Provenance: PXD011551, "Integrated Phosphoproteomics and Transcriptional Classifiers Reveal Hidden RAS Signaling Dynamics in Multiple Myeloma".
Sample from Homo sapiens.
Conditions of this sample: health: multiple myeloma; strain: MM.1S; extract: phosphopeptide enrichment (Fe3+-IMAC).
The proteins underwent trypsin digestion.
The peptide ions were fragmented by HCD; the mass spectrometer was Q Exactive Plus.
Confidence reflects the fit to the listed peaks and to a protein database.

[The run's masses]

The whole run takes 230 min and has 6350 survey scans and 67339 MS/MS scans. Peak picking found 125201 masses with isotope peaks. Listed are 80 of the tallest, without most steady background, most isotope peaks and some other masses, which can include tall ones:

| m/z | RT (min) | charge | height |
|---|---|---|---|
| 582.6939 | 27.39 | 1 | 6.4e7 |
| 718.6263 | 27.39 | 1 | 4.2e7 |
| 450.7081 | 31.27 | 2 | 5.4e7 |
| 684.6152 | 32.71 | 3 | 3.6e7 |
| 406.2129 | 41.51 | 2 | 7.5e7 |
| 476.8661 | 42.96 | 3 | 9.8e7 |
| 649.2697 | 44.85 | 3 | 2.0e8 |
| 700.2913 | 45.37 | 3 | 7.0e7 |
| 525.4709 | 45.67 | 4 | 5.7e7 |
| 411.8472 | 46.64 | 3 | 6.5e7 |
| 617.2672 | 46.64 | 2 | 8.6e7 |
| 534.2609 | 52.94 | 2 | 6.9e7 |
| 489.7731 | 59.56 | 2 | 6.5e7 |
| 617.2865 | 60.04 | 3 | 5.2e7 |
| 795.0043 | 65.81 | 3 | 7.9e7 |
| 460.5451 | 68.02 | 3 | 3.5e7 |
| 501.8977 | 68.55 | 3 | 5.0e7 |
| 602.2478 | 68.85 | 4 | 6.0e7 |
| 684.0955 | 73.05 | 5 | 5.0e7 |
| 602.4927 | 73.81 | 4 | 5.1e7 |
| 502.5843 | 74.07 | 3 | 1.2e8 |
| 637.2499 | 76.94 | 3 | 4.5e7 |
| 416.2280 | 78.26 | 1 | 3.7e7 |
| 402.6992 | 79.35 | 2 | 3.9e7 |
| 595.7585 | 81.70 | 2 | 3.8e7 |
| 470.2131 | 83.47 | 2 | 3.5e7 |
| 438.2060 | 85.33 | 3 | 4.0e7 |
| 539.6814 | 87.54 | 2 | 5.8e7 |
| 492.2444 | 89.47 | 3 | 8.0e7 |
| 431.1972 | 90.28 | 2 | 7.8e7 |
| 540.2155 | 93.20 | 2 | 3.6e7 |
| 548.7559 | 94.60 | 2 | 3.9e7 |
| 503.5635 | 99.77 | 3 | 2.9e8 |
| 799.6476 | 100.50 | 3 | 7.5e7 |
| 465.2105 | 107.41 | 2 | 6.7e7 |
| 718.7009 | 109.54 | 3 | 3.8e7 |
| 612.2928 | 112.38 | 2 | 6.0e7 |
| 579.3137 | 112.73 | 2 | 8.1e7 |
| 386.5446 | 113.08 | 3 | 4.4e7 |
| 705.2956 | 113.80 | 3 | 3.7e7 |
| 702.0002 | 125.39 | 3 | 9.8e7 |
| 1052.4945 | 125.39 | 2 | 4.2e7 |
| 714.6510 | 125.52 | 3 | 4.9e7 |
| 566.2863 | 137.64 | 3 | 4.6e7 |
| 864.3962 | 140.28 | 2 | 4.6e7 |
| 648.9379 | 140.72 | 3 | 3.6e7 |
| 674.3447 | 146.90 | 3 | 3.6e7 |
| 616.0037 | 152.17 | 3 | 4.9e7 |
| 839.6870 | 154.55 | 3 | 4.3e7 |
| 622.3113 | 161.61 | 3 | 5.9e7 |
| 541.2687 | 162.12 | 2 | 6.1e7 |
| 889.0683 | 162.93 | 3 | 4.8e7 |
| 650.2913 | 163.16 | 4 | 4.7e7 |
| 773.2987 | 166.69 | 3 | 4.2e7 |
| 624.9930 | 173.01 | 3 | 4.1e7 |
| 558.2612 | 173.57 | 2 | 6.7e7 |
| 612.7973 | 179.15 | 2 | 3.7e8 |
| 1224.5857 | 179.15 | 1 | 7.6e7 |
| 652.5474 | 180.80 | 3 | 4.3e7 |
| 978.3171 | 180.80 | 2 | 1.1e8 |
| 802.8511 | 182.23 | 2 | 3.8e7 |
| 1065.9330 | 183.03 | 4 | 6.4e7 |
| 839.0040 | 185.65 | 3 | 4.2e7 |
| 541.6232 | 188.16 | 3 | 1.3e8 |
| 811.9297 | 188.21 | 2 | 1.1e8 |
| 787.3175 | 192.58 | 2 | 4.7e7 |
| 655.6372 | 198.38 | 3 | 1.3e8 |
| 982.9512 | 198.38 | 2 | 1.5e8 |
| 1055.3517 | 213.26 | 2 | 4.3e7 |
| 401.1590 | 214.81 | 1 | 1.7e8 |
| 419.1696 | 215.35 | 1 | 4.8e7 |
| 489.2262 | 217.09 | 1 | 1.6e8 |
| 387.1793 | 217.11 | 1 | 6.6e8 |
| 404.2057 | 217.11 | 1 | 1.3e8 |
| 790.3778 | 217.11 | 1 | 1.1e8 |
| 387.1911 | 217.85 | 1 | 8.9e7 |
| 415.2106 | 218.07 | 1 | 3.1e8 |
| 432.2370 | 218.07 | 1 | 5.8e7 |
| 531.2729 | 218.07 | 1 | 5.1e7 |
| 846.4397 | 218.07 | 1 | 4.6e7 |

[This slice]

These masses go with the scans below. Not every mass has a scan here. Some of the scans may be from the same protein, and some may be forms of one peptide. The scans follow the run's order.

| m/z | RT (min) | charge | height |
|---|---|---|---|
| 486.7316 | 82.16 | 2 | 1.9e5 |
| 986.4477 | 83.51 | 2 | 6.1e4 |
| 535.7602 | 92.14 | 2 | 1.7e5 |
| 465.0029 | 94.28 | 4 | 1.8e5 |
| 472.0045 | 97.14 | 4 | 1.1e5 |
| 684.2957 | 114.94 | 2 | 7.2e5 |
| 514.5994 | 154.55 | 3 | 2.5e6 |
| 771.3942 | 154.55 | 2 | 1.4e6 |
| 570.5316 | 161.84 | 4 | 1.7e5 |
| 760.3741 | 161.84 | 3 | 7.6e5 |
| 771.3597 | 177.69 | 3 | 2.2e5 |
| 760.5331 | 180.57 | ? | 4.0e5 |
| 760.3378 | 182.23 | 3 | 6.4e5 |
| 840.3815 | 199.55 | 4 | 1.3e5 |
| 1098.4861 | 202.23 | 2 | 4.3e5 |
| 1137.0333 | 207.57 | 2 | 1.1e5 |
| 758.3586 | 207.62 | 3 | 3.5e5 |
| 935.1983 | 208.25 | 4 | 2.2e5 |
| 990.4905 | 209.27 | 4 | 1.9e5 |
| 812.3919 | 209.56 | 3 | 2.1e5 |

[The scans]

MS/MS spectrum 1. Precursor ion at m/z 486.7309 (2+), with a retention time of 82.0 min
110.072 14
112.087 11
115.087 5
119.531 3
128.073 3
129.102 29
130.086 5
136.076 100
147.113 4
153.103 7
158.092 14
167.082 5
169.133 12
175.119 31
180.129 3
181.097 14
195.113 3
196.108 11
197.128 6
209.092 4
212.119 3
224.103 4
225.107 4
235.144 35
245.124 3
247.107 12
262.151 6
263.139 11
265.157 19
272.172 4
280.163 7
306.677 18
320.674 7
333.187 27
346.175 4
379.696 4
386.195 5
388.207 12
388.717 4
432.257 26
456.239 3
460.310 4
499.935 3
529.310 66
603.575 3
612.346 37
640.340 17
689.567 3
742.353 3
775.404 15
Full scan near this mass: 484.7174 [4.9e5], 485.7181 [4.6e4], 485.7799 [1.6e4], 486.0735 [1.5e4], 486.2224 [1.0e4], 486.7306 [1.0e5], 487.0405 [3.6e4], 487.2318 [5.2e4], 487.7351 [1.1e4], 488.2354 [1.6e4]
Peptide candidates:
- VYT(ph)PVASR, 99%
Source protein: E3 ubiquitin-protein ligase RAD18 (RAD18, Q9NS91)
Peak identities:
110.072 14 ?
112.087 11 immonium R-NH3
115.087 5 ?
119.531 3 ?
128.073 3 ?
129.102 29 ?
130.086 5 ?
136.076 100 immonium Y
147.113 4 ?
153.103 7 ?
158.092 14 y1-NH3
167.082 5 ?
169.133 12 internal-PV-CO
175.119 31 y1
180.129 3 ?
181.097 14 ?
195.113 3 ?
196.108 11 ?
197.128 6 internal-PV
209.092 4 ?
212.119 3 ?
224.103 4 ?
225.107 4 ?
235.144 35 a2
245.124 3 ?
247.107 12 ?
262.151 6 y2
263.139 11 b2
265.157 19 y5²⁺
272.172 4 ?
280.163 7 ?
306.677 18 y6-H3PO4²⁺
320.674 7 ?
333.187 27 y3
346.175 4 b3-H3PO4
379.696 4 ?
386.195 5 ?
388.207 12 y7-H3PO4²⁺
388.717 4 ?
432.257 26 y4
456.239 3 ?
460.310 4 ?
499.935 3 ?
529.310 66 y5
603.575 3 ?
612.346 37 y6-H3PO4
640.340 17 ?
689.567 3 ?
742.353 3 ?
775.404 15 y7-H3PO4

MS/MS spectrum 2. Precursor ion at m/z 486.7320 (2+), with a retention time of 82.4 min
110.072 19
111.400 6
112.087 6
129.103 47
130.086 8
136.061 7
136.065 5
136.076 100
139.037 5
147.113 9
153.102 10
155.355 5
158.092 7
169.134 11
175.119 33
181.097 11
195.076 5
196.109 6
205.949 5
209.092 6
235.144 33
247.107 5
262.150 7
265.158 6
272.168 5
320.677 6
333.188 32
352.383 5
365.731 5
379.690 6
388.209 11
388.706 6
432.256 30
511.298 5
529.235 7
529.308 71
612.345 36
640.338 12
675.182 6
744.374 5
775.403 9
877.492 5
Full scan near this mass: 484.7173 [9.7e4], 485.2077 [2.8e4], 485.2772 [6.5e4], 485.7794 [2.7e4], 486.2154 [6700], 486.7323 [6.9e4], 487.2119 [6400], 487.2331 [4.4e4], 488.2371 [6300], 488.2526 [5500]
Same precursor as scan 1 and at about the same time. Shared peaks include that scan's y1, y2, y3, y4, y5 and y5²⁺.
Peptide candidates:
- VYT(ph)PVASR, 99%
Source protein: E3 ubiquitin-protein ligase RAD18 (RAD18, Q9NS91)
Peak identities:
110.072 19 ?
111.400 6 ?
112.087 6 immonium R-NH3
129.103 47 ?
130.086 8 ?
136.061 7 ?
136.065 5 ?
136.076 100 immonium Y
139.037 5 ?
147.113 9 ?
153.102 10 ?
155.355 5 ?
158.092 7 y1-NH3
169.134 11 ?
175.119 33 y1
181.097 11 ?
195.076 5 ?
196.109 6 ?
205.949 5 ?
209.092 6 ?
235.144 33 a2
247.107 5 ?
262.150 7 y2
265.158 6 y5²⁺
272.168 5 ?
320.677 6 ?
333.188 32 y3
352.383 5 ?
365.731 5 ?
379.690 6 ?
388.209 11 y7-H3PO4²⁺
388.706 6 ?
432.256 30 y4
511.298 5 y5-H2O
529.235 7 ?
529.308 71 y5
612.345 36 y6-H3PO4
640.338 12 ?
675.182 6 ?
744.374 5 ?
775.403 9 y7-H3PO4
877.492 5 ?

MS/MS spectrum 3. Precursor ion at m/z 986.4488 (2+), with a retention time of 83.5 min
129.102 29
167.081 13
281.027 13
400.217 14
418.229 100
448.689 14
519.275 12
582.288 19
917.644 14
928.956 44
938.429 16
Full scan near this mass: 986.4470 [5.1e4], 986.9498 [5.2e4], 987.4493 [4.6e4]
Peptide candidates:
- KDAPTS(ph)PASVASSSSTPSSK, 40%
- other, 60%
Source protein: Transducin-like enhancer protein 3 (TLE3, Q04726), if the peptide is right
Peak identities:
129.102 29 y1-H2O
167.081 13 ?
281.027 13 ?
400.217 14 y4-H2O
418.229 100 y4
448.689 14 ?
519.275 12 y5
582.288 19 b6-H3PO4
917.644 14 ?
928.956 44 ?
938.429 16 y10

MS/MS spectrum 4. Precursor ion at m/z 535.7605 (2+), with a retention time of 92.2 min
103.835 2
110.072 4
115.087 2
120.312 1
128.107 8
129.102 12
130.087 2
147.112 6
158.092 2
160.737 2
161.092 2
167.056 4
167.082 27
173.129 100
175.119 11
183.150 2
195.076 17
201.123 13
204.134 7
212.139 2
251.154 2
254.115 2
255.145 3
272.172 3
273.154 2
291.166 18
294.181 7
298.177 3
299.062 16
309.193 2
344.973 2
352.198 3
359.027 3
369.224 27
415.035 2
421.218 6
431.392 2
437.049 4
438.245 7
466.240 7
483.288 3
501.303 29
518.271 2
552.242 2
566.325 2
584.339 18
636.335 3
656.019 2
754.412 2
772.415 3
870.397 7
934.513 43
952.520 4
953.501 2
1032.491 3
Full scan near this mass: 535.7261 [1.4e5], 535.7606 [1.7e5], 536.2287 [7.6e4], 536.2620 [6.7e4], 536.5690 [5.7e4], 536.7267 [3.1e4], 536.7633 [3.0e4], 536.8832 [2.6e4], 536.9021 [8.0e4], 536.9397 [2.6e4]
Peptide candidates:
- SITST(ph)PLSGK, 75%
- SIT(ph)STPLSGK, 10%
- SITS(ph)TPLSGK, 10%
Too few site-determining ions to place the modification firmly.
Source protein: Ankycorbin (RAI14, Q9P0K7)
Peak identities for the leading candidate:
103.835 2 ?
110.072 4 ?
115.087 2 ?
120.312 1 ?
128.107 8 ?
129.102 12 y1-H2O
130.087 2 y1-NH3
147.112 6 y1
158.092 2 ?
160.737 2 ?
161.092 2 ?
167.056 4 ?
167.082 27 ?
173.129 100 a2
175.119 11 ?
183.150 2 ?
195.076 17 ?
201.123 13 b2
204.134 7 y2
212.139 2 ?
251.154 2 y5²⁺
254.115 2 ?
255.145 3 ?
272.172 3 ?
273.154 2 y3-H2O
291.166 18 y3
294.181 7 ?
298.177 3 internal-PLS
299.062 16 ?
309.193 2 ?
344.973 2 ?
352.198 3 ?
359.027 3 ?
369.224 27 ?
415.035 2 ?
421.218 6 ?
431.392 2 ?
437.049 4 ?
438.245 7 ?
466.240 7 ?
483.288 3 y5-H2O
501.303 29 y5
518.271 2 ?
552.242 2 ?
566.325 2 ?
584.339 18 y6-H3PO4
636.335 3 ?
656.019 2 ?
754.412 2 ?
772.415 3 y8-H3PO4
870.397 7 y8
934.513 43 ?
952.520 4 ?
953.501 2 ?
1032.491 3 ?

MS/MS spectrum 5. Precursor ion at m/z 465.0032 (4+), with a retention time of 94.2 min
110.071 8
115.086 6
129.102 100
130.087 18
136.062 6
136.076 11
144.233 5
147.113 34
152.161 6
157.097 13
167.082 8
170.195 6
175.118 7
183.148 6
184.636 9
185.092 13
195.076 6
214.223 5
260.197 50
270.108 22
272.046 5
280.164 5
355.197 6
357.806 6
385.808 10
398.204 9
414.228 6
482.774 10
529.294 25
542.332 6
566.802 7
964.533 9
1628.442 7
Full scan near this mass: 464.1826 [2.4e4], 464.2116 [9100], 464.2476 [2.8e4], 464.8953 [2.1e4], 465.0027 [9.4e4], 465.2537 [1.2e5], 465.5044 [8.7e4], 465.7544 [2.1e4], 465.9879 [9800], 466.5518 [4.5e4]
Peptide candidates:
- KKGVEPS(ph)PSPIKPGDIK, 50%
- KKGVEPSPS(ph)PIKPGDIK, 40%
Too few site-determining ions to place the modification firmly.
Source protein: Ubiquitin recognition factor in ER-associated degradation protein 1 (UFD1, Q92890)
Peak identities for the leading candidate:
110.071 8 ?
115.086 6 ?
129.102 100 b2²⁺
130.087 18 y1-NH3
136.062 6 ?
136.076 11 ?
144.233 5 ?
147.113 34 y1
152.161 6 ?
157.097 13 internal-GV
167.082 8 internal-PS-H2O
170.195 6 ?
175.118 7 ?
183.148 6 ?
184.636 9 ?
185.092 13 internal-PS
195.076 6 ?
214.223 5 ?
260.197 50 y2
270.108 22 internal-PGD
272.046 5 ?
280.164 5 ?
355.197 6 ?
357.806 6 ?
385.808 10 ?
398.204 9 internal-KPGD
414.228 6 ?
482.774 10 ?
529.294 25 y5
542.332 6 b5
566.802 7 ?
964.533 9 ?
1628.442 7 ?

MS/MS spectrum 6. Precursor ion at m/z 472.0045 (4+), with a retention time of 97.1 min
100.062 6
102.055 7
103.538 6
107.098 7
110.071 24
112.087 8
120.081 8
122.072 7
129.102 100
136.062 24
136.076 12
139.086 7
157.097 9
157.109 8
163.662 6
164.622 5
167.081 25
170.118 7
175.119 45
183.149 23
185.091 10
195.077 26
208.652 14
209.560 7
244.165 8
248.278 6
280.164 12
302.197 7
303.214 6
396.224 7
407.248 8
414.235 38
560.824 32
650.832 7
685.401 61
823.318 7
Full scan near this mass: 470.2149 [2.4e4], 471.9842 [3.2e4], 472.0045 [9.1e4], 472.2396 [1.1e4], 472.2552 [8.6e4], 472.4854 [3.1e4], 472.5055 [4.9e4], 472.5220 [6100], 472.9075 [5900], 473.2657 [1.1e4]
Peptide candidates:
- KGVEPSPS(ph)PIKPGDIKR, 55%
- KGVEPS(ph)PSPIKPGDIKR, 30%
Too few site-determining ions to place the modification firmly.
Source protein: Ubiquitin recognition factor in ER-associated degradation protein 1 (UFD1, Q92890)
Peak identities for the leading candidate:
100.062 6 ?
102.055 7 immonium E
103.538 6 ?
107.098 7 ?
110.071 24 ?
112.087 8 immonium R-NH3
120.081 8 ?
122.072 7 ?
129.102 100 ?
136.062 24 ?
136.076 12 ?
139.086 7 ?
157.097 9 ?
157.109 8 y1-H2O
163.662 6 ?
164.622 5 ?
167.081 25 ?
170.118 7 ?
175.119 45 y1
183.149 23 ?
185.091 10 ?
195.077 26 ?
208.652 14 y3²⁺
209.560 7 ?
244.165 8 ?
248.278 6 ?
280.164 12 ?
302.197 7 ?
303.214 6 y2
396.224 7 b4-H2O
407.248 8 y7²⁺
414.235 38 b4
560.824 32 ?
650.832 7 ?
685.401 61 y6
823.318 7 ?

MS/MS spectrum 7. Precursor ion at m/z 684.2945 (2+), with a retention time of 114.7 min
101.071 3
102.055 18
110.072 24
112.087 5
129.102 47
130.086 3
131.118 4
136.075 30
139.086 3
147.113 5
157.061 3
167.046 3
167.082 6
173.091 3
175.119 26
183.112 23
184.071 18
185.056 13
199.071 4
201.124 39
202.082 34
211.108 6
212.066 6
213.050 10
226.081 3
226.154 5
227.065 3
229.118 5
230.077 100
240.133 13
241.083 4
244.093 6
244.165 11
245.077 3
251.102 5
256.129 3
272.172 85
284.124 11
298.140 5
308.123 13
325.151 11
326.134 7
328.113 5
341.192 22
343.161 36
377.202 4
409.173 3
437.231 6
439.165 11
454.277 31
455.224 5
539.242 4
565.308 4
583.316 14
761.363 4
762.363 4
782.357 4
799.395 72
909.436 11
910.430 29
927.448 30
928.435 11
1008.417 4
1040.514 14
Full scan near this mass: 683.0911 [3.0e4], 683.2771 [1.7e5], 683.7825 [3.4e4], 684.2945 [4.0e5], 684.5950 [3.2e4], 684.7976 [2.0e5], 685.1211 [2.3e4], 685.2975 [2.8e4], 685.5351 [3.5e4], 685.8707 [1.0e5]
Peptide candidates:
- NDLQDTEIS(ph)PR, 99%
Source protein: E3 ubiquitin-protein ligase RAD18 (RAD18, Q9NS91)
Peak identities:
101.071 3 immonium Q
102.055 18 immonium E
110.072 24 ?
112.087 5 immonium R-NH3
129.102 47 ?
130.086 3 ?
131.118 4 ?
136.075 30 ?
139.086 3 ?
147.113 5 ?
157.061 3 ?
167.046 3 ?
167.082 6 ?
173.091 3 ?
175.119 26 y1
183.112 23 ?
184.071 18 ?
185.056 13 ?
199.071 4 ?
201.124 39 internal-DL-CO
202.082 34 a2
211.108 6 ?
212.066 6 b2-H2O
213.050 10 b2-NH3
226.081 3 ?
226.154 5 ?
227.065 3 ?
229.118 5 internal-DL
230.077 100 b2
240.133 13 ?
241.083 4 ?
244.093 6 internal-QD
244.165 11 ?
245.077 3 ?
251.102 5 ?
256.129 3 ?
272.172 85 y2
284.124 11 ?
298.140 5 ?
308.123 13 ?
325.151 11 b3-H2O
326.134 7 b3-NH3
328.113 5 ?
341.192 22 y3-H3PO4
343.161 36 b3
377.202 4 ?
409.173 3 ?
437.231 6 ?
439.165 11 y3
454.277 31 y4-H3PO4
455.224 5 ?
539.242 4 ?
565.308 4 ?
583.316 14 y5-H3PO4
761.363 4 ?
762.363 4 ?
782.357 4 ?
799.395 72 y7-H3PO4
909.436 11 ?
910.430 29 ?
927.448 30 y8-H3PO4
928.435 11 ?
1008.417 4 ?
1040.514 14 ?

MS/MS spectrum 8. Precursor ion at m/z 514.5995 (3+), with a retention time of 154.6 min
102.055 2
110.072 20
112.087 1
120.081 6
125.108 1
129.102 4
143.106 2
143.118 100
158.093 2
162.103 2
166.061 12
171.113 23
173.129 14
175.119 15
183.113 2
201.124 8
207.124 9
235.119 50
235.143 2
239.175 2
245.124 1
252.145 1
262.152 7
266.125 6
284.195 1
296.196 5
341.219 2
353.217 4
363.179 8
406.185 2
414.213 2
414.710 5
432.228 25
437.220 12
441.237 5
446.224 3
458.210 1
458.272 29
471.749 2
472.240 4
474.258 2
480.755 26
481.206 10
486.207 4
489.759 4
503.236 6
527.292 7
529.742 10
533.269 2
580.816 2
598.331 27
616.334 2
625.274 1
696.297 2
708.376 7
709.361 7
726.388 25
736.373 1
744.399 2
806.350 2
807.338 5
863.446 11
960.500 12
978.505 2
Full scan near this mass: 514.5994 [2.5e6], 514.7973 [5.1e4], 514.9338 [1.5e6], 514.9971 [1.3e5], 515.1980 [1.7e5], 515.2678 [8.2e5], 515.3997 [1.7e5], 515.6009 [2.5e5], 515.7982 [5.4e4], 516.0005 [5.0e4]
Peptide candidates:
- GILSLPHQAS(ph)PVSR, 99%
Source protein: E3 SUMO-protein ligase PIAS1 (PIAS1, O75925)
Peak identities:
102.055 2 ?
110.072 20 immonium H
112.087 1 immonium R-NH3
120.081 6 ?
125.108 1 ?
129.102 4 ?
143.106 2 ?
143.118 100 a2
158.093 2 y1-NH3
162.103 2 ?
166.061 12 ?
171.113 23 b2
173.129 14 internal-LS-CO
175.119 15 y1
183.113 2 internal-LS-H2O
201.124 8 internal-LS
207.124 9 internal-PH-CO
235.119 50 internal-PH
235.143 2 ?
239.175 2 ?
245.124 1 y2-NH3
252.145 1 ?
262.152 7 y2
266.125 6 internal-HQ
284.195 1 b3
296.196 5 ?
341.219 2 ?
353.217 4 b4-H2O
363.179 8 internal-PHQ
406.185 2 ?
414.213 2 ?
414.710 5 ?
432.228 25 y8-H3PO4²⁺
437.220 12 ?
441.237 5 ?
446.224 3 ?
458.210 1 ?
458.272 29 y4
471.749 2 ?
472.240 4 ?
474.258 2 ?
480.755 26 y9-H3PO4²⁺
481.206 10 ?
486.207 4 ?
489.759 4 ?
503.236 6 ?
527.292 7 y5-H3PO4
529.742 10 y9²⁺
533.269 2 ?
580.816 2 y11-H3PO4²⁺
598.331 27 y6-H3PO4
616.334 2 ?
625.274 1 y5
696.297 2 y6
708.376 7 ?
709.361 7 ?
726.388 25 y7-H3PO4
736.373 1 ?
744.399 2 ?
806.350 2 y7-H2O
807.338 5 y7-NH3
863.446 11 y8-H3PO4
960.500 12 y9-H3PO4
978.505 2 ?

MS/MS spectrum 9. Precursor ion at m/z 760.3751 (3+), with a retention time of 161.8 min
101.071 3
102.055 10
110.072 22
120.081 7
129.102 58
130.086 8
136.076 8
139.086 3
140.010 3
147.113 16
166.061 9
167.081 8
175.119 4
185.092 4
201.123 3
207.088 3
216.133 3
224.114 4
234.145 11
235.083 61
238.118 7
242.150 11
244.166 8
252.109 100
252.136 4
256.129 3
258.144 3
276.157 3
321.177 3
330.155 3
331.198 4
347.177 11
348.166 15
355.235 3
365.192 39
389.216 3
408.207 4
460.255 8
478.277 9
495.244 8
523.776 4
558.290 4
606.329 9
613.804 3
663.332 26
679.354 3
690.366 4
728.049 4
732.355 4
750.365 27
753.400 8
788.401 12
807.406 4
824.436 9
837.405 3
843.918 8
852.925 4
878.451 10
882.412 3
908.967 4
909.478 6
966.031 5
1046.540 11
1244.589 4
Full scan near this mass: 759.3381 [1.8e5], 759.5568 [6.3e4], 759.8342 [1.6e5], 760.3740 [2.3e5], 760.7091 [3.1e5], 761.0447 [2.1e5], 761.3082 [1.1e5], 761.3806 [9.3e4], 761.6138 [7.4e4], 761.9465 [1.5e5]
Peptide candidates:
- NHLLQFALES(ph)PAKSPASSSSK, 99%
Source protein: E3 ubiquitin-protein ligase RAD18 (RAD18, Q9NS91)
Peak identities:
101.071 3 immonium Q
102.055 10 immonium E
110.072 22 immonium H
120.081 7 immonium F
129.102 58 y1-H2O
130.086 8 y1-NH3
136.076 8 ?
139.086 3 ?
140.010 3 ?
147.113 16 y1
166.061 9 ?
167.081 8 internal-SP-H2O
175.119 4 ?
185.092 4 internal-SP
201.123 3 ?
207.088 3 ?
216.133 3 y2-H2O
224.114 4 a2
234.145 11 y2
235.083 61 b2-NH3
238.118 7 internal-SPA-H2O
242.150 11 internal-LQ
244.166 8 ?
252.109 100 b2
252.136 4 ?
256.129 3 internal-SPA
258.144 3 ?
276.157 3 ?
321.177 3 y3
330.155 3 ?
331.198 4 ?
347.177 11 b3-H2O
348.166 15 b3-NH3
355.235 3 internal-LLQ
365.192 39 b3
389.216 3 internal-LQF
408.207 4 y4
460.255 8 b8-H2O²⁺
478.277 9 b4
495.244 8 y5
523.776 4 y11²⁺
558.290 4 y12-H3PO4²⁺
606.329 9 b5
613.804 3 ?
663.332 26 y7
679.354 3 y14-H3PO4²⁺
690.366 4 ?
728.049 4 ?
732.355 4 y8-H2O
750.365 27 y8
753.400 8 b6
788.401 12 y16-H3PO4²⁺
807.406 4 b7-NH3
824.436 9 b7
837.405 3 y16²⁺
843.918 8 ?
852.925 4 ?
878.451 10 y9
882.412 3 ?
908.967 4 y18-H3PO4²⁺
909.478 6 ?
966.031 5 ?
1046.540 11 y11
1244.589 4 y13-H3PO4

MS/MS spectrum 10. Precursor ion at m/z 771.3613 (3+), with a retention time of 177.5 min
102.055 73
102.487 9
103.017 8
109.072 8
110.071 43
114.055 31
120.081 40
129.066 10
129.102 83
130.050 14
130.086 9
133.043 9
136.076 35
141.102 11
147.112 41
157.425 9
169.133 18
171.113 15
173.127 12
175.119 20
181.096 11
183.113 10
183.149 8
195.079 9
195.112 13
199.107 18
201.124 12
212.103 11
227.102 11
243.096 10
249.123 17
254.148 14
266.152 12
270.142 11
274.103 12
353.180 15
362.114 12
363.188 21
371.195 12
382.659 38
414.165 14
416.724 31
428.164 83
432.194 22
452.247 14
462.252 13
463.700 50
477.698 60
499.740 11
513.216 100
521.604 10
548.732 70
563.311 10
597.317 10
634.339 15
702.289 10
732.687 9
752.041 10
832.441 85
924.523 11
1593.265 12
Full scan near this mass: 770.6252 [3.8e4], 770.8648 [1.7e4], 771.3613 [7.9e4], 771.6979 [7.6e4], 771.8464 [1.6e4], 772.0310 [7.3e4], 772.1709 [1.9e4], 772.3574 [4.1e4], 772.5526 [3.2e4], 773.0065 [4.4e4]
Peptide candidates:
- (ac)-AEPPS(ph)PVHC(cam)VAAAAPTATVSEK, 90%
Source protein: Lysine-specific demethylase RSBN1L (RSBN1L, Q6PCB5)
Peak identities:
102.055 73 immonium E
102.487 9 ?
103.017 8 ?
109.072 8 ?
110.071 43 immonium H
114.055 31 b1
120.081 40 ?
129.066 10 ?
129.102 83 y1-H2O
130.050 14 ?
130.086 9 y1-NH3
133.043 9 immonium C(cam)
136.076 35 ?
141.102 11 ?
147.112 41 y1
157.425 9 ?
169.133 18 ?
171.113 15 ?
173.127 12 ?
175.119 20 ?
181.096 11 ?
183.113 10 ?
183.149 8 ?
195.079 9 ?
195.112 13 ?
199.107 18 ?
201.124 12 ?
212.103 11 ?
227.102 11 ?
243.096 10 b2
249.123 17 ?
254.148 14 ?
266.152 12 ?
270.142 11 ?
274.103 12 ?
353.180 15 ?
362.114 12 internal-PPS(ph)
363.188 21 y3
371.195 12 internal-PTAT
382.659 38 ?
414.165 14 ?
416.724 31 y8²⁺
428.164 83 ?
432.194 22 ?
452.247 14 y9²⁺
462.252 13 y4
463.700 50 ?
477.698 60 ?
499.740 11 ?
513.216 100 ?
521.604 10 ?
548.732 70 ?
563.311 10 y5
597.317 10 ?
634.339 15 y6
702.289 10 ?
732.687 9 ?
752.041 10 ?
832.441 85 y8
924.523 11 ?
1593.265 12 ?

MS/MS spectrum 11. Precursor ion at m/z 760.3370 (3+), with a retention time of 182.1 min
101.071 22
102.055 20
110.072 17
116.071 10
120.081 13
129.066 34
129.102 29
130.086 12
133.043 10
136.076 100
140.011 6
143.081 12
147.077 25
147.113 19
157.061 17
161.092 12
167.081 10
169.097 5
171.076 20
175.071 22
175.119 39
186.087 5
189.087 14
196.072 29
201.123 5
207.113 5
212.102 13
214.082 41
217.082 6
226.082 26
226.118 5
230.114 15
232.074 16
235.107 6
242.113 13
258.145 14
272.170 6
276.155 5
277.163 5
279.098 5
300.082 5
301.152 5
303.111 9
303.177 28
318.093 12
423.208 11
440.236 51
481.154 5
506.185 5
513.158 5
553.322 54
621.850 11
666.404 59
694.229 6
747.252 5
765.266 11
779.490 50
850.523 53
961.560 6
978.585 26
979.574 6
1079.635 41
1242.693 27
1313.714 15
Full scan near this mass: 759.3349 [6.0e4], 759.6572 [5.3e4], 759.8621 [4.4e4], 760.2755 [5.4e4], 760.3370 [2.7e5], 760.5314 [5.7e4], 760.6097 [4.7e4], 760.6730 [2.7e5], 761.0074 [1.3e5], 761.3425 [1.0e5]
Peptide candidates:
- SSSS(ph)GSDDYAYTQALLLHQR, 35%
- SSSSGS(ph)DDYAYTQALLLHQR, 30%
- SSS(ph)SGSDDYAYTQALLLHQR, 25%
- SS(ph)SSGSDDYAYTQALLLHQR, 5%
Too few site-determining ions to place the modification firmly.
Source protein: TGF-beta-activated kinase 1 and MAP3K7-binding protein 3 (TAB3, Q8N5C8)
Peak identities for the leading candidate:
101.071 22 immonium Q
102.055 20 ?
110.072 17 immonium H
116.071 10 ?
120.081 13 ?
129.066 34 ?
129.102 29 ?
130.086 12 ?
133.043 10 ?
136.076 100 immonium Y
140.011 6 ?
143.081 12 ?
147.077 25 a2
147.113 19 ?
157.061 17 b2-H2O
161.092 12 ?
167.081 10 ?
169.097 5 ?
171.076 20 ?
175.071 22 b2
175.119 39 y1
186.087 5 ?
189.087 14 ?
196.072 29 ?
201.123 5 ?
207.113 5 internal-YA-CO
212.102 13 internal-TQ-H2O
214.082 41 ?
217.082 6 ?
226.082 26 ?
226.118 5 ?
230.114 15 internal-TQ
232.074 16 ?
235.107 6 internal-YA
242.113 13 ?
258.145 14 ?
272.170 6 ?
276.155 5 ?
277.163 5 y4²⁺
279.098 5 internal-DY
300.082 5 internal-SDD-H2O
301.152 5 internal-TQA
303.111 9 ?
303.177 28 y2
318.093 12 internal-SDD
423.208 11 y3-NH3
440.236 51 y3
481.154 5 internal-SDDY
506.185 5 ?
513.158 5 ?
553.322 54 y4
621.850 11 y10²⁺
666.404 59 y5
694.229 6 ?
747.252 5 ?
765.266 11 ?
779.490 50 y6
850.523 53 y7
961.560 6 y8-NH3
978.585 26 y8
979.574 6 ?
1079.635 41 y9
1242.693 27 y10
1313.714 15 ?

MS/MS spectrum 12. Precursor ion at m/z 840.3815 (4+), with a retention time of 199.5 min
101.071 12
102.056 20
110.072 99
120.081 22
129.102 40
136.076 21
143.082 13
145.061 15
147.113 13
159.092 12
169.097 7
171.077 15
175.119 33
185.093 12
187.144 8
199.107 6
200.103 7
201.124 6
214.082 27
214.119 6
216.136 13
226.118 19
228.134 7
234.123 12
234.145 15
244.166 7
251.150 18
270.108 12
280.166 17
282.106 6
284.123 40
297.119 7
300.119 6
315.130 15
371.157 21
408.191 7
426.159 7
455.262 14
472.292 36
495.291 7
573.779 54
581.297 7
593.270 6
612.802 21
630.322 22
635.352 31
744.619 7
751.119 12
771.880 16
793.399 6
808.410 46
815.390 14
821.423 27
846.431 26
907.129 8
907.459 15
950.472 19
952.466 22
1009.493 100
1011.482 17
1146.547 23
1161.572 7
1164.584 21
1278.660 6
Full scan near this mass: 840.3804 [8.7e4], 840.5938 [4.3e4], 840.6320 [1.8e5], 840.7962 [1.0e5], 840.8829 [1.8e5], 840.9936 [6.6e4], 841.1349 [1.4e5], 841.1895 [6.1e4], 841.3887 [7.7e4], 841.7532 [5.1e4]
Peptide candidates:
- SGS(ph)TESLNPRPQT(ph)TISPADLHGMWYPTVR, 15%
- SGS(ph)TESLNPRPQTT(ph)ISPADLHGMWYPTVR, 15%
- SGS(ph)TESLNPRPQTTIS(ph)PADLHGMWYPTVR, 15%
- SGS(ph)TES(ph)LNPRPQTTISPADLHGMWYPTVR, 10%
- other, 45%
Too few site-determining ions to place the modification firmly.
Source protein: Conserved oligomeric Golgi complex subunit 3 (COG3, Q96JB2), if the peptide is right
Peak identities for the leading candidate:
101.071 12 immonium Q
102.056 20 immonium E
110.072 99 immonium H
120.081 22 ?
129.102 40 ?
136.076 21 immonium Y
143.082 13 ?
145.061 15 b2
147.113 13 ?
159.092 12 immonium W
169.097 7 internal-PA
171.077 15 ?
175.119 33 y1
185.093 12 internal-SP
187.144 8 ?
199.107 6 internal-PT
200.103 7 ?
201.124 6 internal-SL
214.082 27 b3-H3PO4
214.119 6 ?
216.136 13 ?
226.118 19 internal-PQ
228.134 7 y4-NH3²⁺
234.123 12 ?
234.145 15 ?
244.166 7 ?
251.150 18 internal-LH
270.108 12 ?
280.166 17 ?
282.106 6 ?
284.123 40 internal-PAD
297.119 7 ?
300.119 6 ?
315.130 15 b4-H3PO4
371.157 21 internal-SPAD
408.191 7 ?
426.159 7 ?
455.262 14 y4-NH3
472.292 36 y4
495.291 7 ?
573.779 54 y9²⁺
581.297 7 ?
593.270 6 ?
612.802 21 ?
630.322 22 y10²⁺
635.352 31 y5
744.619 7 ?
751.119 12 ?
771.880 16 y13²⁺
793.399 6 ?
808.410 46 ?
815.390 14 y14²⁺
821.423 27 y6
846.431 26 ?
907.129 8 ?
907.459 15 ?
950.472 19 ?
952.466 22 y7
1009.493 100 y8
1011.482 17 b10-H3PO4
1146.547 23 y9
1161.572 7 ?
1164.584 21 ?
1278.660 6 ?

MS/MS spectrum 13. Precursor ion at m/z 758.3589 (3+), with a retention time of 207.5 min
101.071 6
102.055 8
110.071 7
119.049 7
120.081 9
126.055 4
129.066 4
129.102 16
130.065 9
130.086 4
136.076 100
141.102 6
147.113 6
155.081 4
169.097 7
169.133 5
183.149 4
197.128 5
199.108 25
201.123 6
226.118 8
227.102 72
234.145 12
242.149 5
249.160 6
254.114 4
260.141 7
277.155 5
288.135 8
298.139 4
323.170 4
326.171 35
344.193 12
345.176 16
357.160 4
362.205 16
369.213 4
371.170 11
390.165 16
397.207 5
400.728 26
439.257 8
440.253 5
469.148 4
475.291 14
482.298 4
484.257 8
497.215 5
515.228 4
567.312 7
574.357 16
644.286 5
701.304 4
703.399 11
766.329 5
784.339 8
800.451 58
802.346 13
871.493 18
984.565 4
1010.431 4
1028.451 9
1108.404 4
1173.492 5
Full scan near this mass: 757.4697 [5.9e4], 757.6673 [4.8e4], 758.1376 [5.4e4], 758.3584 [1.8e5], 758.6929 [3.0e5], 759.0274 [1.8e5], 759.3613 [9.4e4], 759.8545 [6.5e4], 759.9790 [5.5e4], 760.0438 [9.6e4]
Peptide candidates:
- TWT(ph)LC(cam)GTPEYLAPEVIQSK, 85%
- TWTLC(cam)GT(ph)PEYLAPEVIQSK, 10%
Too few site-determining ions to place the modification firmly.
Source protein: cAMP-dependent protein kinase catalytic subunit PRKX (PRKX, P51817) (or a close relative)
Peak identities for the leading candidate:
101.071 6 immonium Q
102.055 8 immonium E
110.071 7 ?
119.049 7 ?
120.081 9 ?
126.055 4 ?
129.066 4 ?
129.102 16 y1-H2O
130.065 9 ?
130.086 4 y1-NH3
136.076 100 immonium Y
141.102 6 internal-AP-CO
147.113 6 y1
155.081 4 ?
169.097 7 internal-AP
169.133 5 ?
183.149 4 ?
197.128 5 ?
199.108 25 internal-TP
201.123 6 ?
226.118 8 ?
227.102 72 internal-PE
234.145 12 y2
242.149 5 internal-IQ
249.160 6 internal-YL-CO
254.114 4 ?
260.141 7 a2
277.155 5 internal-YL
288.135 8 b2
298.139 4 internal-APE
323.170 4 ?
326.171 35 internal-PEV
344.193 12 y3-H2O
345.176 16 y3-NH3
357.160 4 ?
362.205 16 y3
369.213 4 ?
371.170 11 b3-H3PO4
390.165 16 internal-PEY
397.207 5 internal-APEV
400.728 26 y7²⁺
439.257 8 internal-PEVI
440.253 5 ?
469.148 4 b3
475.291 14 y4
482.298 4 ?
484.257 8 b4-H3PO4
497.215 5 ?
515.228 4 ?
567.312 7 internal-PEVIQ
574.357 16 y5
644.286 5 b5-H3PO4
701.304 4 b6-H3PO4
703.399 11 y6
766.329 5 ?
784.339 8 ?
800.451 58 y7
802.346 13 b7-H3PO4
871.493 18 y8
984.565 4 y9
1010.431 4 ?
1028.451 9 b9-H3PO4
1108.404 4 b9-H2O
1173.492 5 ?

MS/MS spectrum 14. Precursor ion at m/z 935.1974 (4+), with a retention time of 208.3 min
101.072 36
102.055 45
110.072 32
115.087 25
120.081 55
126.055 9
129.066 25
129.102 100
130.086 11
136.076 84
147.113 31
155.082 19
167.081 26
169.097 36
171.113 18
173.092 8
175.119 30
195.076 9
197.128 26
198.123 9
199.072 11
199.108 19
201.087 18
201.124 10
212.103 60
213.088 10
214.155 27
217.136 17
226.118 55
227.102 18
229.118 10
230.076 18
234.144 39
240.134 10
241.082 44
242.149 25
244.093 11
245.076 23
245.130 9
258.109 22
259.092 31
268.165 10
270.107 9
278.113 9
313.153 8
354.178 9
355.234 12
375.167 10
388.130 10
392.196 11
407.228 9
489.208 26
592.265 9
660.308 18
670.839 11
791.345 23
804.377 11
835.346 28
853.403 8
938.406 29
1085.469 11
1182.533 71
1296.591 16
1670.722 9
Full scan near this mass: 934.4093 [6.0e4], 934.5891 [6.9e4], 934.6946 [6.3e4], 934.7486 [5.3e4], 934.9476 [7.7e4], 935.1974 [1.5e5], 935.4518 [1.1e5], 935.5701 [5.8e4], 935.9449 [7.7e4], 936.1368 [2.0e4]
Peptide candidates:
- QLIC(cam)LVQEPHSAPAVVAATPNY(ph)NPFFMNEQNR isolated at M+2, 45%
- QLIC(cam)LVQEPHS(ph)APAVVAATPNYNPFFMNEQNR isolated at M+2, 30%
- QLIC(cam)LVQEPHSAPAVVAAT(ph)PNYNPFFMNEQNR isolated at M+2, 15%
Too few site-determining ions to place the modification firmly.
Source protein: TGF-beta-activated kinase 1 and MAP3K7-binding protein 3 (TAB3, Q8N5C8)
Peak identities for the leading candidate:
101.072 36 a1
102.055 45 immonium E
110.072 32 immonium H
115.087 25 ?
120.081 55 immonium F
126.055 9 ?
129.066 25 ?
129.102 100 ?
130.086 11 ?
136.076 84 immonium Y
147.113 31 ?
155.082 19 ?
167.081 26 ?
169.097 36 ?
171.113 18 ?
173.092 8 ?
175.119 30 y1
195.076 9 ?
197.128 26 ?
198.123 9 ?
199.072 11 ?
199.108 19 ?
201.087 18 ?
201.124 10 ?
212.103 60 ?
213.088 10 ?
214.155 27 a2
217.136 17 ?
226.118 55 ?
227.102 18 ?
229.118 10 ?
230.076 18 ?
234.144 39 ?
240.134 10 internal-APA
241.082 44 ?
242.149 25 b2
244.093 11 ?
245.076 23 ?
245.130 9 ?
258.109 22 ?
259.092 31 ?
268.165 10 internal-PAV
270.107 9 ?
278.113 9 ?
313.153 8 ?
354.178 9 ?
355.234 12 b3
375.167 10 ?
388.130 10 ?
392.196 11 internal-PFF
407.228 9 ?
489.208 26 ?
592.265 9 ?
660.308 18 y5
670.839 11 ?
791.345 23 y6
804.377 11 ?
835.346 28 ?
853.403 8 ?
938.406 29 y7
1085.469 11 y8
1182.533 71 y9
1296.591 16 y10
1670.722 9 ?

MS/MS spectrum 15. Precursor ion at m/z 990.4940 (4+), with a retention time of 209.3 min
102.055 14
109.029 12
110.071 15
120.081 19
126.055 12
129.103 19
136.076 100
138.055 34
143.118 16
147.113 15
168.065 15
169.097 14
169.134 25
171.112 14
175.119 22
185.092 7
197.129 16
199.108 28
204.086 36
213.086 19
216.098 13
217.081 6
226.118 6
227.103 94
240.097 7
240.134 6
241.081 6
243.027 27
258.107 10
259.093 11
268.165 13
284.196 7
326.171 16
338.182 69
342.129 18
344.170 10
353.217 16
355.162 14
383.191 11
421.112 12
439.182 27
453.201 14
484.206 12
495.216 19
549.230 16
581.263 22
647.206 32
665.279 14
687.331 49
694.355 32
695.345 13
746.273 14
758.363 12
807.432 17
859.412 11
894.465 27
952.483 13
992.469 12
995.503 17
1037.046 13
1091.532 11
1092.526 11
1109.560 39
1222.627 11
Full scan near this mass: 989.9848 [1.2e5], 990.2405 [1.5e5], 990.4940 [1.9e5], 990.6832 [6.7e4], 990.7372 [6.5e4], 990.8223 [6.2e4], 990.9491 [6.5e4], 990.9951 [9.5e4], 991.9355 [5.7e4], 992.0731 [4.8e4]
Peptide candidates:
- GILS(ph)LPHQAS(ph)PVSRTPSLPAVDTSYINTSLIQDYR isolated at M+2, 30%
- GILSLPHQAS(ph)PVSRT(ph)PSLPAVDTSYINTSLIQDYR isolated at M+2, 25%
- GILSLPHQAS(ph)PVS(ph)RTPSLPAVDTSYINTSLIQDYR isolated at M+2, 10%
- GILSLPHQAS(ph)PVSRTPS(ph)LPAVDTSYINTSLIQDYR isolated at M+2, 10%
- other, 25%
Too few site-determining ions to place the modification firmly.
Source protein: E3 SUMO-protein ligase PIAS1 (PIAS1, O75925), if the peptide is right
Peak identities for the leading candidate:
102.055 14 ?
109.029 12 ?
110.071 15 immonium H
120.081 19 ?
126.055 12 ?
129.103 19 ?
136.076 100 immonium Y
138.055 34 ?
143.118 16 a2
147.113 15 ?
168.065 15 ?
169.097 14 ?
169.134 25 ?
171.112 14 b2
175.119 22 y1
185.092 7 ?
197.129 16 ?
199.108 28 ?
204.086 36 ?
213.086 19 ?
216.098 13 ?
217.081 6 ?
226.118 6 ?
227.103 94 ?
240.097 7 ?
240.134 6 ?
241.081 6 ?
243.027 27 ?
258.107 10 ?
259.093 11 ?
268.165 13 internal-PAV
284.196 7 b3
326.171 16 ?
338.182 69 y2
342.129 18 ?
344.170 10 ?
353.217 16 b4-H3PO4
355.162 14 ?
383.191 11 internal-PAVD
421.112 12 ?
439.182 27 ?
453.201 14 y3
484.206 12 ?
495.216 19 ?
549.230 16 ?
581.263 22 y4
647.206 32 ?
665.279 14 ?
687.331 49 ?
694.355 32 y5
695.345 13 ?
746.273 14 ?
758.363 12 ?
807.432 17 y6
859.412 11 ?
894.465 27 y7
952.483 13 b18-H3PO4²⁺
992.469 12 b18-H2O²⁺
995.503 17 y8
1037.046 13 ?
1091.532 11 y9-H2O
1092.526 11 y9-NH3
1109.560 39 y9
1222.627 11 y10

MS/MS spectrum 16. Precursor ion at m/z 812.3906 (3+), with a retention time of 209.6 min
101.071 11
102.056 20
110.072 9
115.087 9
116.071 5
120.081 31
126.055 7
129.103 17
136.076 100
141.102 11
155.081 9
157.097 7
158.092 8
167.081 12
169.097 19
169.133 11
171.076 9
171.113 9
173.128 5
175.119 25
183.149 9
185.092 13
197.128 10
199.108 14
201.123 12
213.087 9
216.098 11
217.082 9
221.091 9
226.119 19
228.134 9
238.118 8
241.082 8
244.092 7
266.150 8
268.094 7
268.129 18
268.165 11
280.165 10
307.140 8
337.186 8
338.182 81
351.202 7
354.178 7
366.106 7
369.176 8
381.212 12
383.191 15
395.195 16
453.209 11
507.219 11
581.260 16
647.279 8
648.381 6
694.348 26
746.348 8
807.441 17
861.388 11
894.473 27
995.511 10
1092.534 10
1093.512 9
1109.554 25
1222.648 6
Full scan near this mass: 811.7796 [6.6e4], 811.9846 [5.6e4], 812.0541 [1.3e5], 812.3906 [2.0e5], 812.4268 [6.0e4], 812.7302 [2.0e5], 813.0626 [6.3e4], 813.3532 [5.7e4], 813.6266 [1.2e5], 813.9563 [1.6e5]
Peptide candidates:
- TPS(ph)LPAVDTSYINTSLIQDYR isolated at M+1, 95%
Source protein: E3 SUMO-protein ligase PIAS1 (PIAS1, O75925)
Peak identities:
101.071 11 immonium Q
102.056 20 ?
110.072 9 ?
115.087 9 ?
116.071 5 ?
120.081 31 ?
126.055 7 ?
129.103 17 ?
136.076 100 immonium Y
141.102 11 internal-PA-CO
155.081 9 ?
157.097 7 ?
158.092 8 y1-NH3
167.081 12 ?
169.097 19 internal-PA
169.133 11 ?
171.076 9 ?
171.113 9 a2
173.128 5 internal-SL-CO
175.119 25 y1
183.149 9 ?
185.092 13 ?
197.128 10 ?
199.108 14 b2
201.123 12 internal-SL
213.087 9 ?
216.098 11 internal-NT
217.082 9 internal-DT
221.091 9 ?
226.119 19 ?
228.134 9 internal-IN
238.118 8 ?
241.082 8 ?
244.092 7 internal-QD
266.150 8 ?
268.094 7 ?
268.129 18 b3-H3PO4
268.165 11 internal-PAV
280.165 10 ?
307.140 8 ?
337.186 8 ?
338.182 81 y2
351.202 7 ?
354.178 7 ?
366.106 7 b3
369.176 8 ?
381.212 12 b4-H3PO4
383.191 15 internal-PAVD
395.195 16 ?
453.209 11 y3
507.219 11 ?
581.260 16 y4
647.279 8 b6
648.381 6 b7-H3PO4
694.348 26 y5
746.348 8 b7
807.441 17 y6
861.388 11 b8
894.473 27 y7
995.511 10 y8
1092.534 10 y9-NH3
1093.512 9 ?
1109.554 25 y9
1222.648 6 y10

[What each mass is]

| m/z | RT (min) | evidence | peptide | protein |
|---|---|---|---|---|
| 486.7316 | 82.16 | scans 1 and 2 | VYT(ph)PVASR | RAD18 |
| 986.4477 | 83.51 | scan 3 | KDAPTS(ph)PASVASSSSTPSSK (only a guess) | TLE3, if the peptide is right |
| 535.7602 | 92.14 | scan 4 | SITST(ph)PLSGK (site uncertain) | RAI14 |
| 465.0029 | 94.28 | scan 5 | KKGVEPS(ph)PSPIKPGDIK (site uncertain) | UFD1 |
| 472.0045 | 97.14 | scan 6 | KGVEPSPS(ph)PIKPGDIKR (site uncertain) | UFD1 |
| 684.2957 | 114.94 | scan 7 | NDLQDTEIS(ph)PR | RAD18 |
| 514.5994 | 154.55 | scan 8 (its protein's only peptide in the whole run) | GILSLPHQAS(ph)PVSR | PIAS1 (rests on one peptide) |
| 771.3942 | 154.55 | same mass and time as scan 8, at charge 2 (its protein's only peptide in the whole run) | GILSLPHQAS(ph)PVSR | PIAS1 (rests on one peptide) |
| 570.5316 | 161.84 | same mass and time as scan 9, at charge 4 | NHLLQFALES(ph)PAKSPASSSSK | RAD18 |
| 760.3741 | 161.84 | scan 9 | NHLLQFALES(ph)PAKSPASSSSK | RAD18 |
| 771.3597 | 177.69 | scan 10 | (ac)-AEPPS(ph)PVHC(cam)VAAAAPTATVSEK | RSBN1L |
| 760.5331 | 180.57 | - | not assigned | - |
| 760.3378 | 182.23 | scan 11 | SSSS(ph)GSDDYAYTQALLLHQR (site uncertain) | TAB3 |
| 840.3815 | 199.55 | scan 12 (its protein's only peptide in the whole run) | SGS(ph)TESLNPRPQT(ph)TISPADLHGMWYPTVR (only a guess) | COG3, if the peptide is right (rests on one peptide) |
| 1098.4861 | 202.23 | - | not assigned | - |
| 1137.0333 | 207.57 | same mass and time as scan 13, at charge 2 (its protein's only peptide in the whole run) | TWT(ph)LC(cam)GTPEYLAPEVIQSK (site uncertain) | PRKX (or a close relative) (rests on one peptide) |
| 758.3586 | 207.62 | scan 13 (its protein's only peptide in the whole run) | TWT(ph)LC(cam)GTPEYLAPEVIQSK (site uncertain) | PRKX (or a close relative) (rests on one peptide) |
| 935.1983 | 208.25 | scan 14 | QLIC(cam)LVQEPHSAPAVVAATPNY(ph)NPFFMNEQNR isolated at M+2 (site uncertain) | TAB3 |
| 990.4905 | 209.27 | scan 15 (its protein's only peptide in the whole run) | GILS(ph)LPHQAS(ph)PVSRTPSLPAVDTSYINTSLIQDYR isolated at M+2 (only a guess) | PIAS1, if the peptide is right (rests on one peptide) |
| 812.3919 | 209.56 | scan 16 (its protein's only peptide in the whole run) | TPS(ph)LPAVDTSYINTSLIQDYR isolated at M+1 | PIAS1 (rests on one peptide) |

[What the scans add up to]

- Scans 1, 2, 7 and 9: 3 peptides of E3 ubiquitin-protein ligase RAD18 (RAD18, Q9NS91). These scans cover residues 90-110, 116-123 and 463-473 of its 495 residues.
- Scans 5 and 6: 2 peptides of Ubiquitin recognition factor in ER-associated degradation protein 1 (UFD1, Q92890). These scans cover residues 239-256 of its 307 residues.
- Scans 8 and 16: 2 peptides of E3 SUMO-protein ligase PIAS1 (PIAS1, O75925). These scans cover residues 494-528 of its 651 residues. Scan 15 may belong here too.
- Scans 11 and 14: 2 peptides of TGF-beta-activated kinase 1 and MAP3K7-binding protein 3 (TAB3, Q8N5C8). These scans cover residues 116-147 and 504-523 of its 712 residues.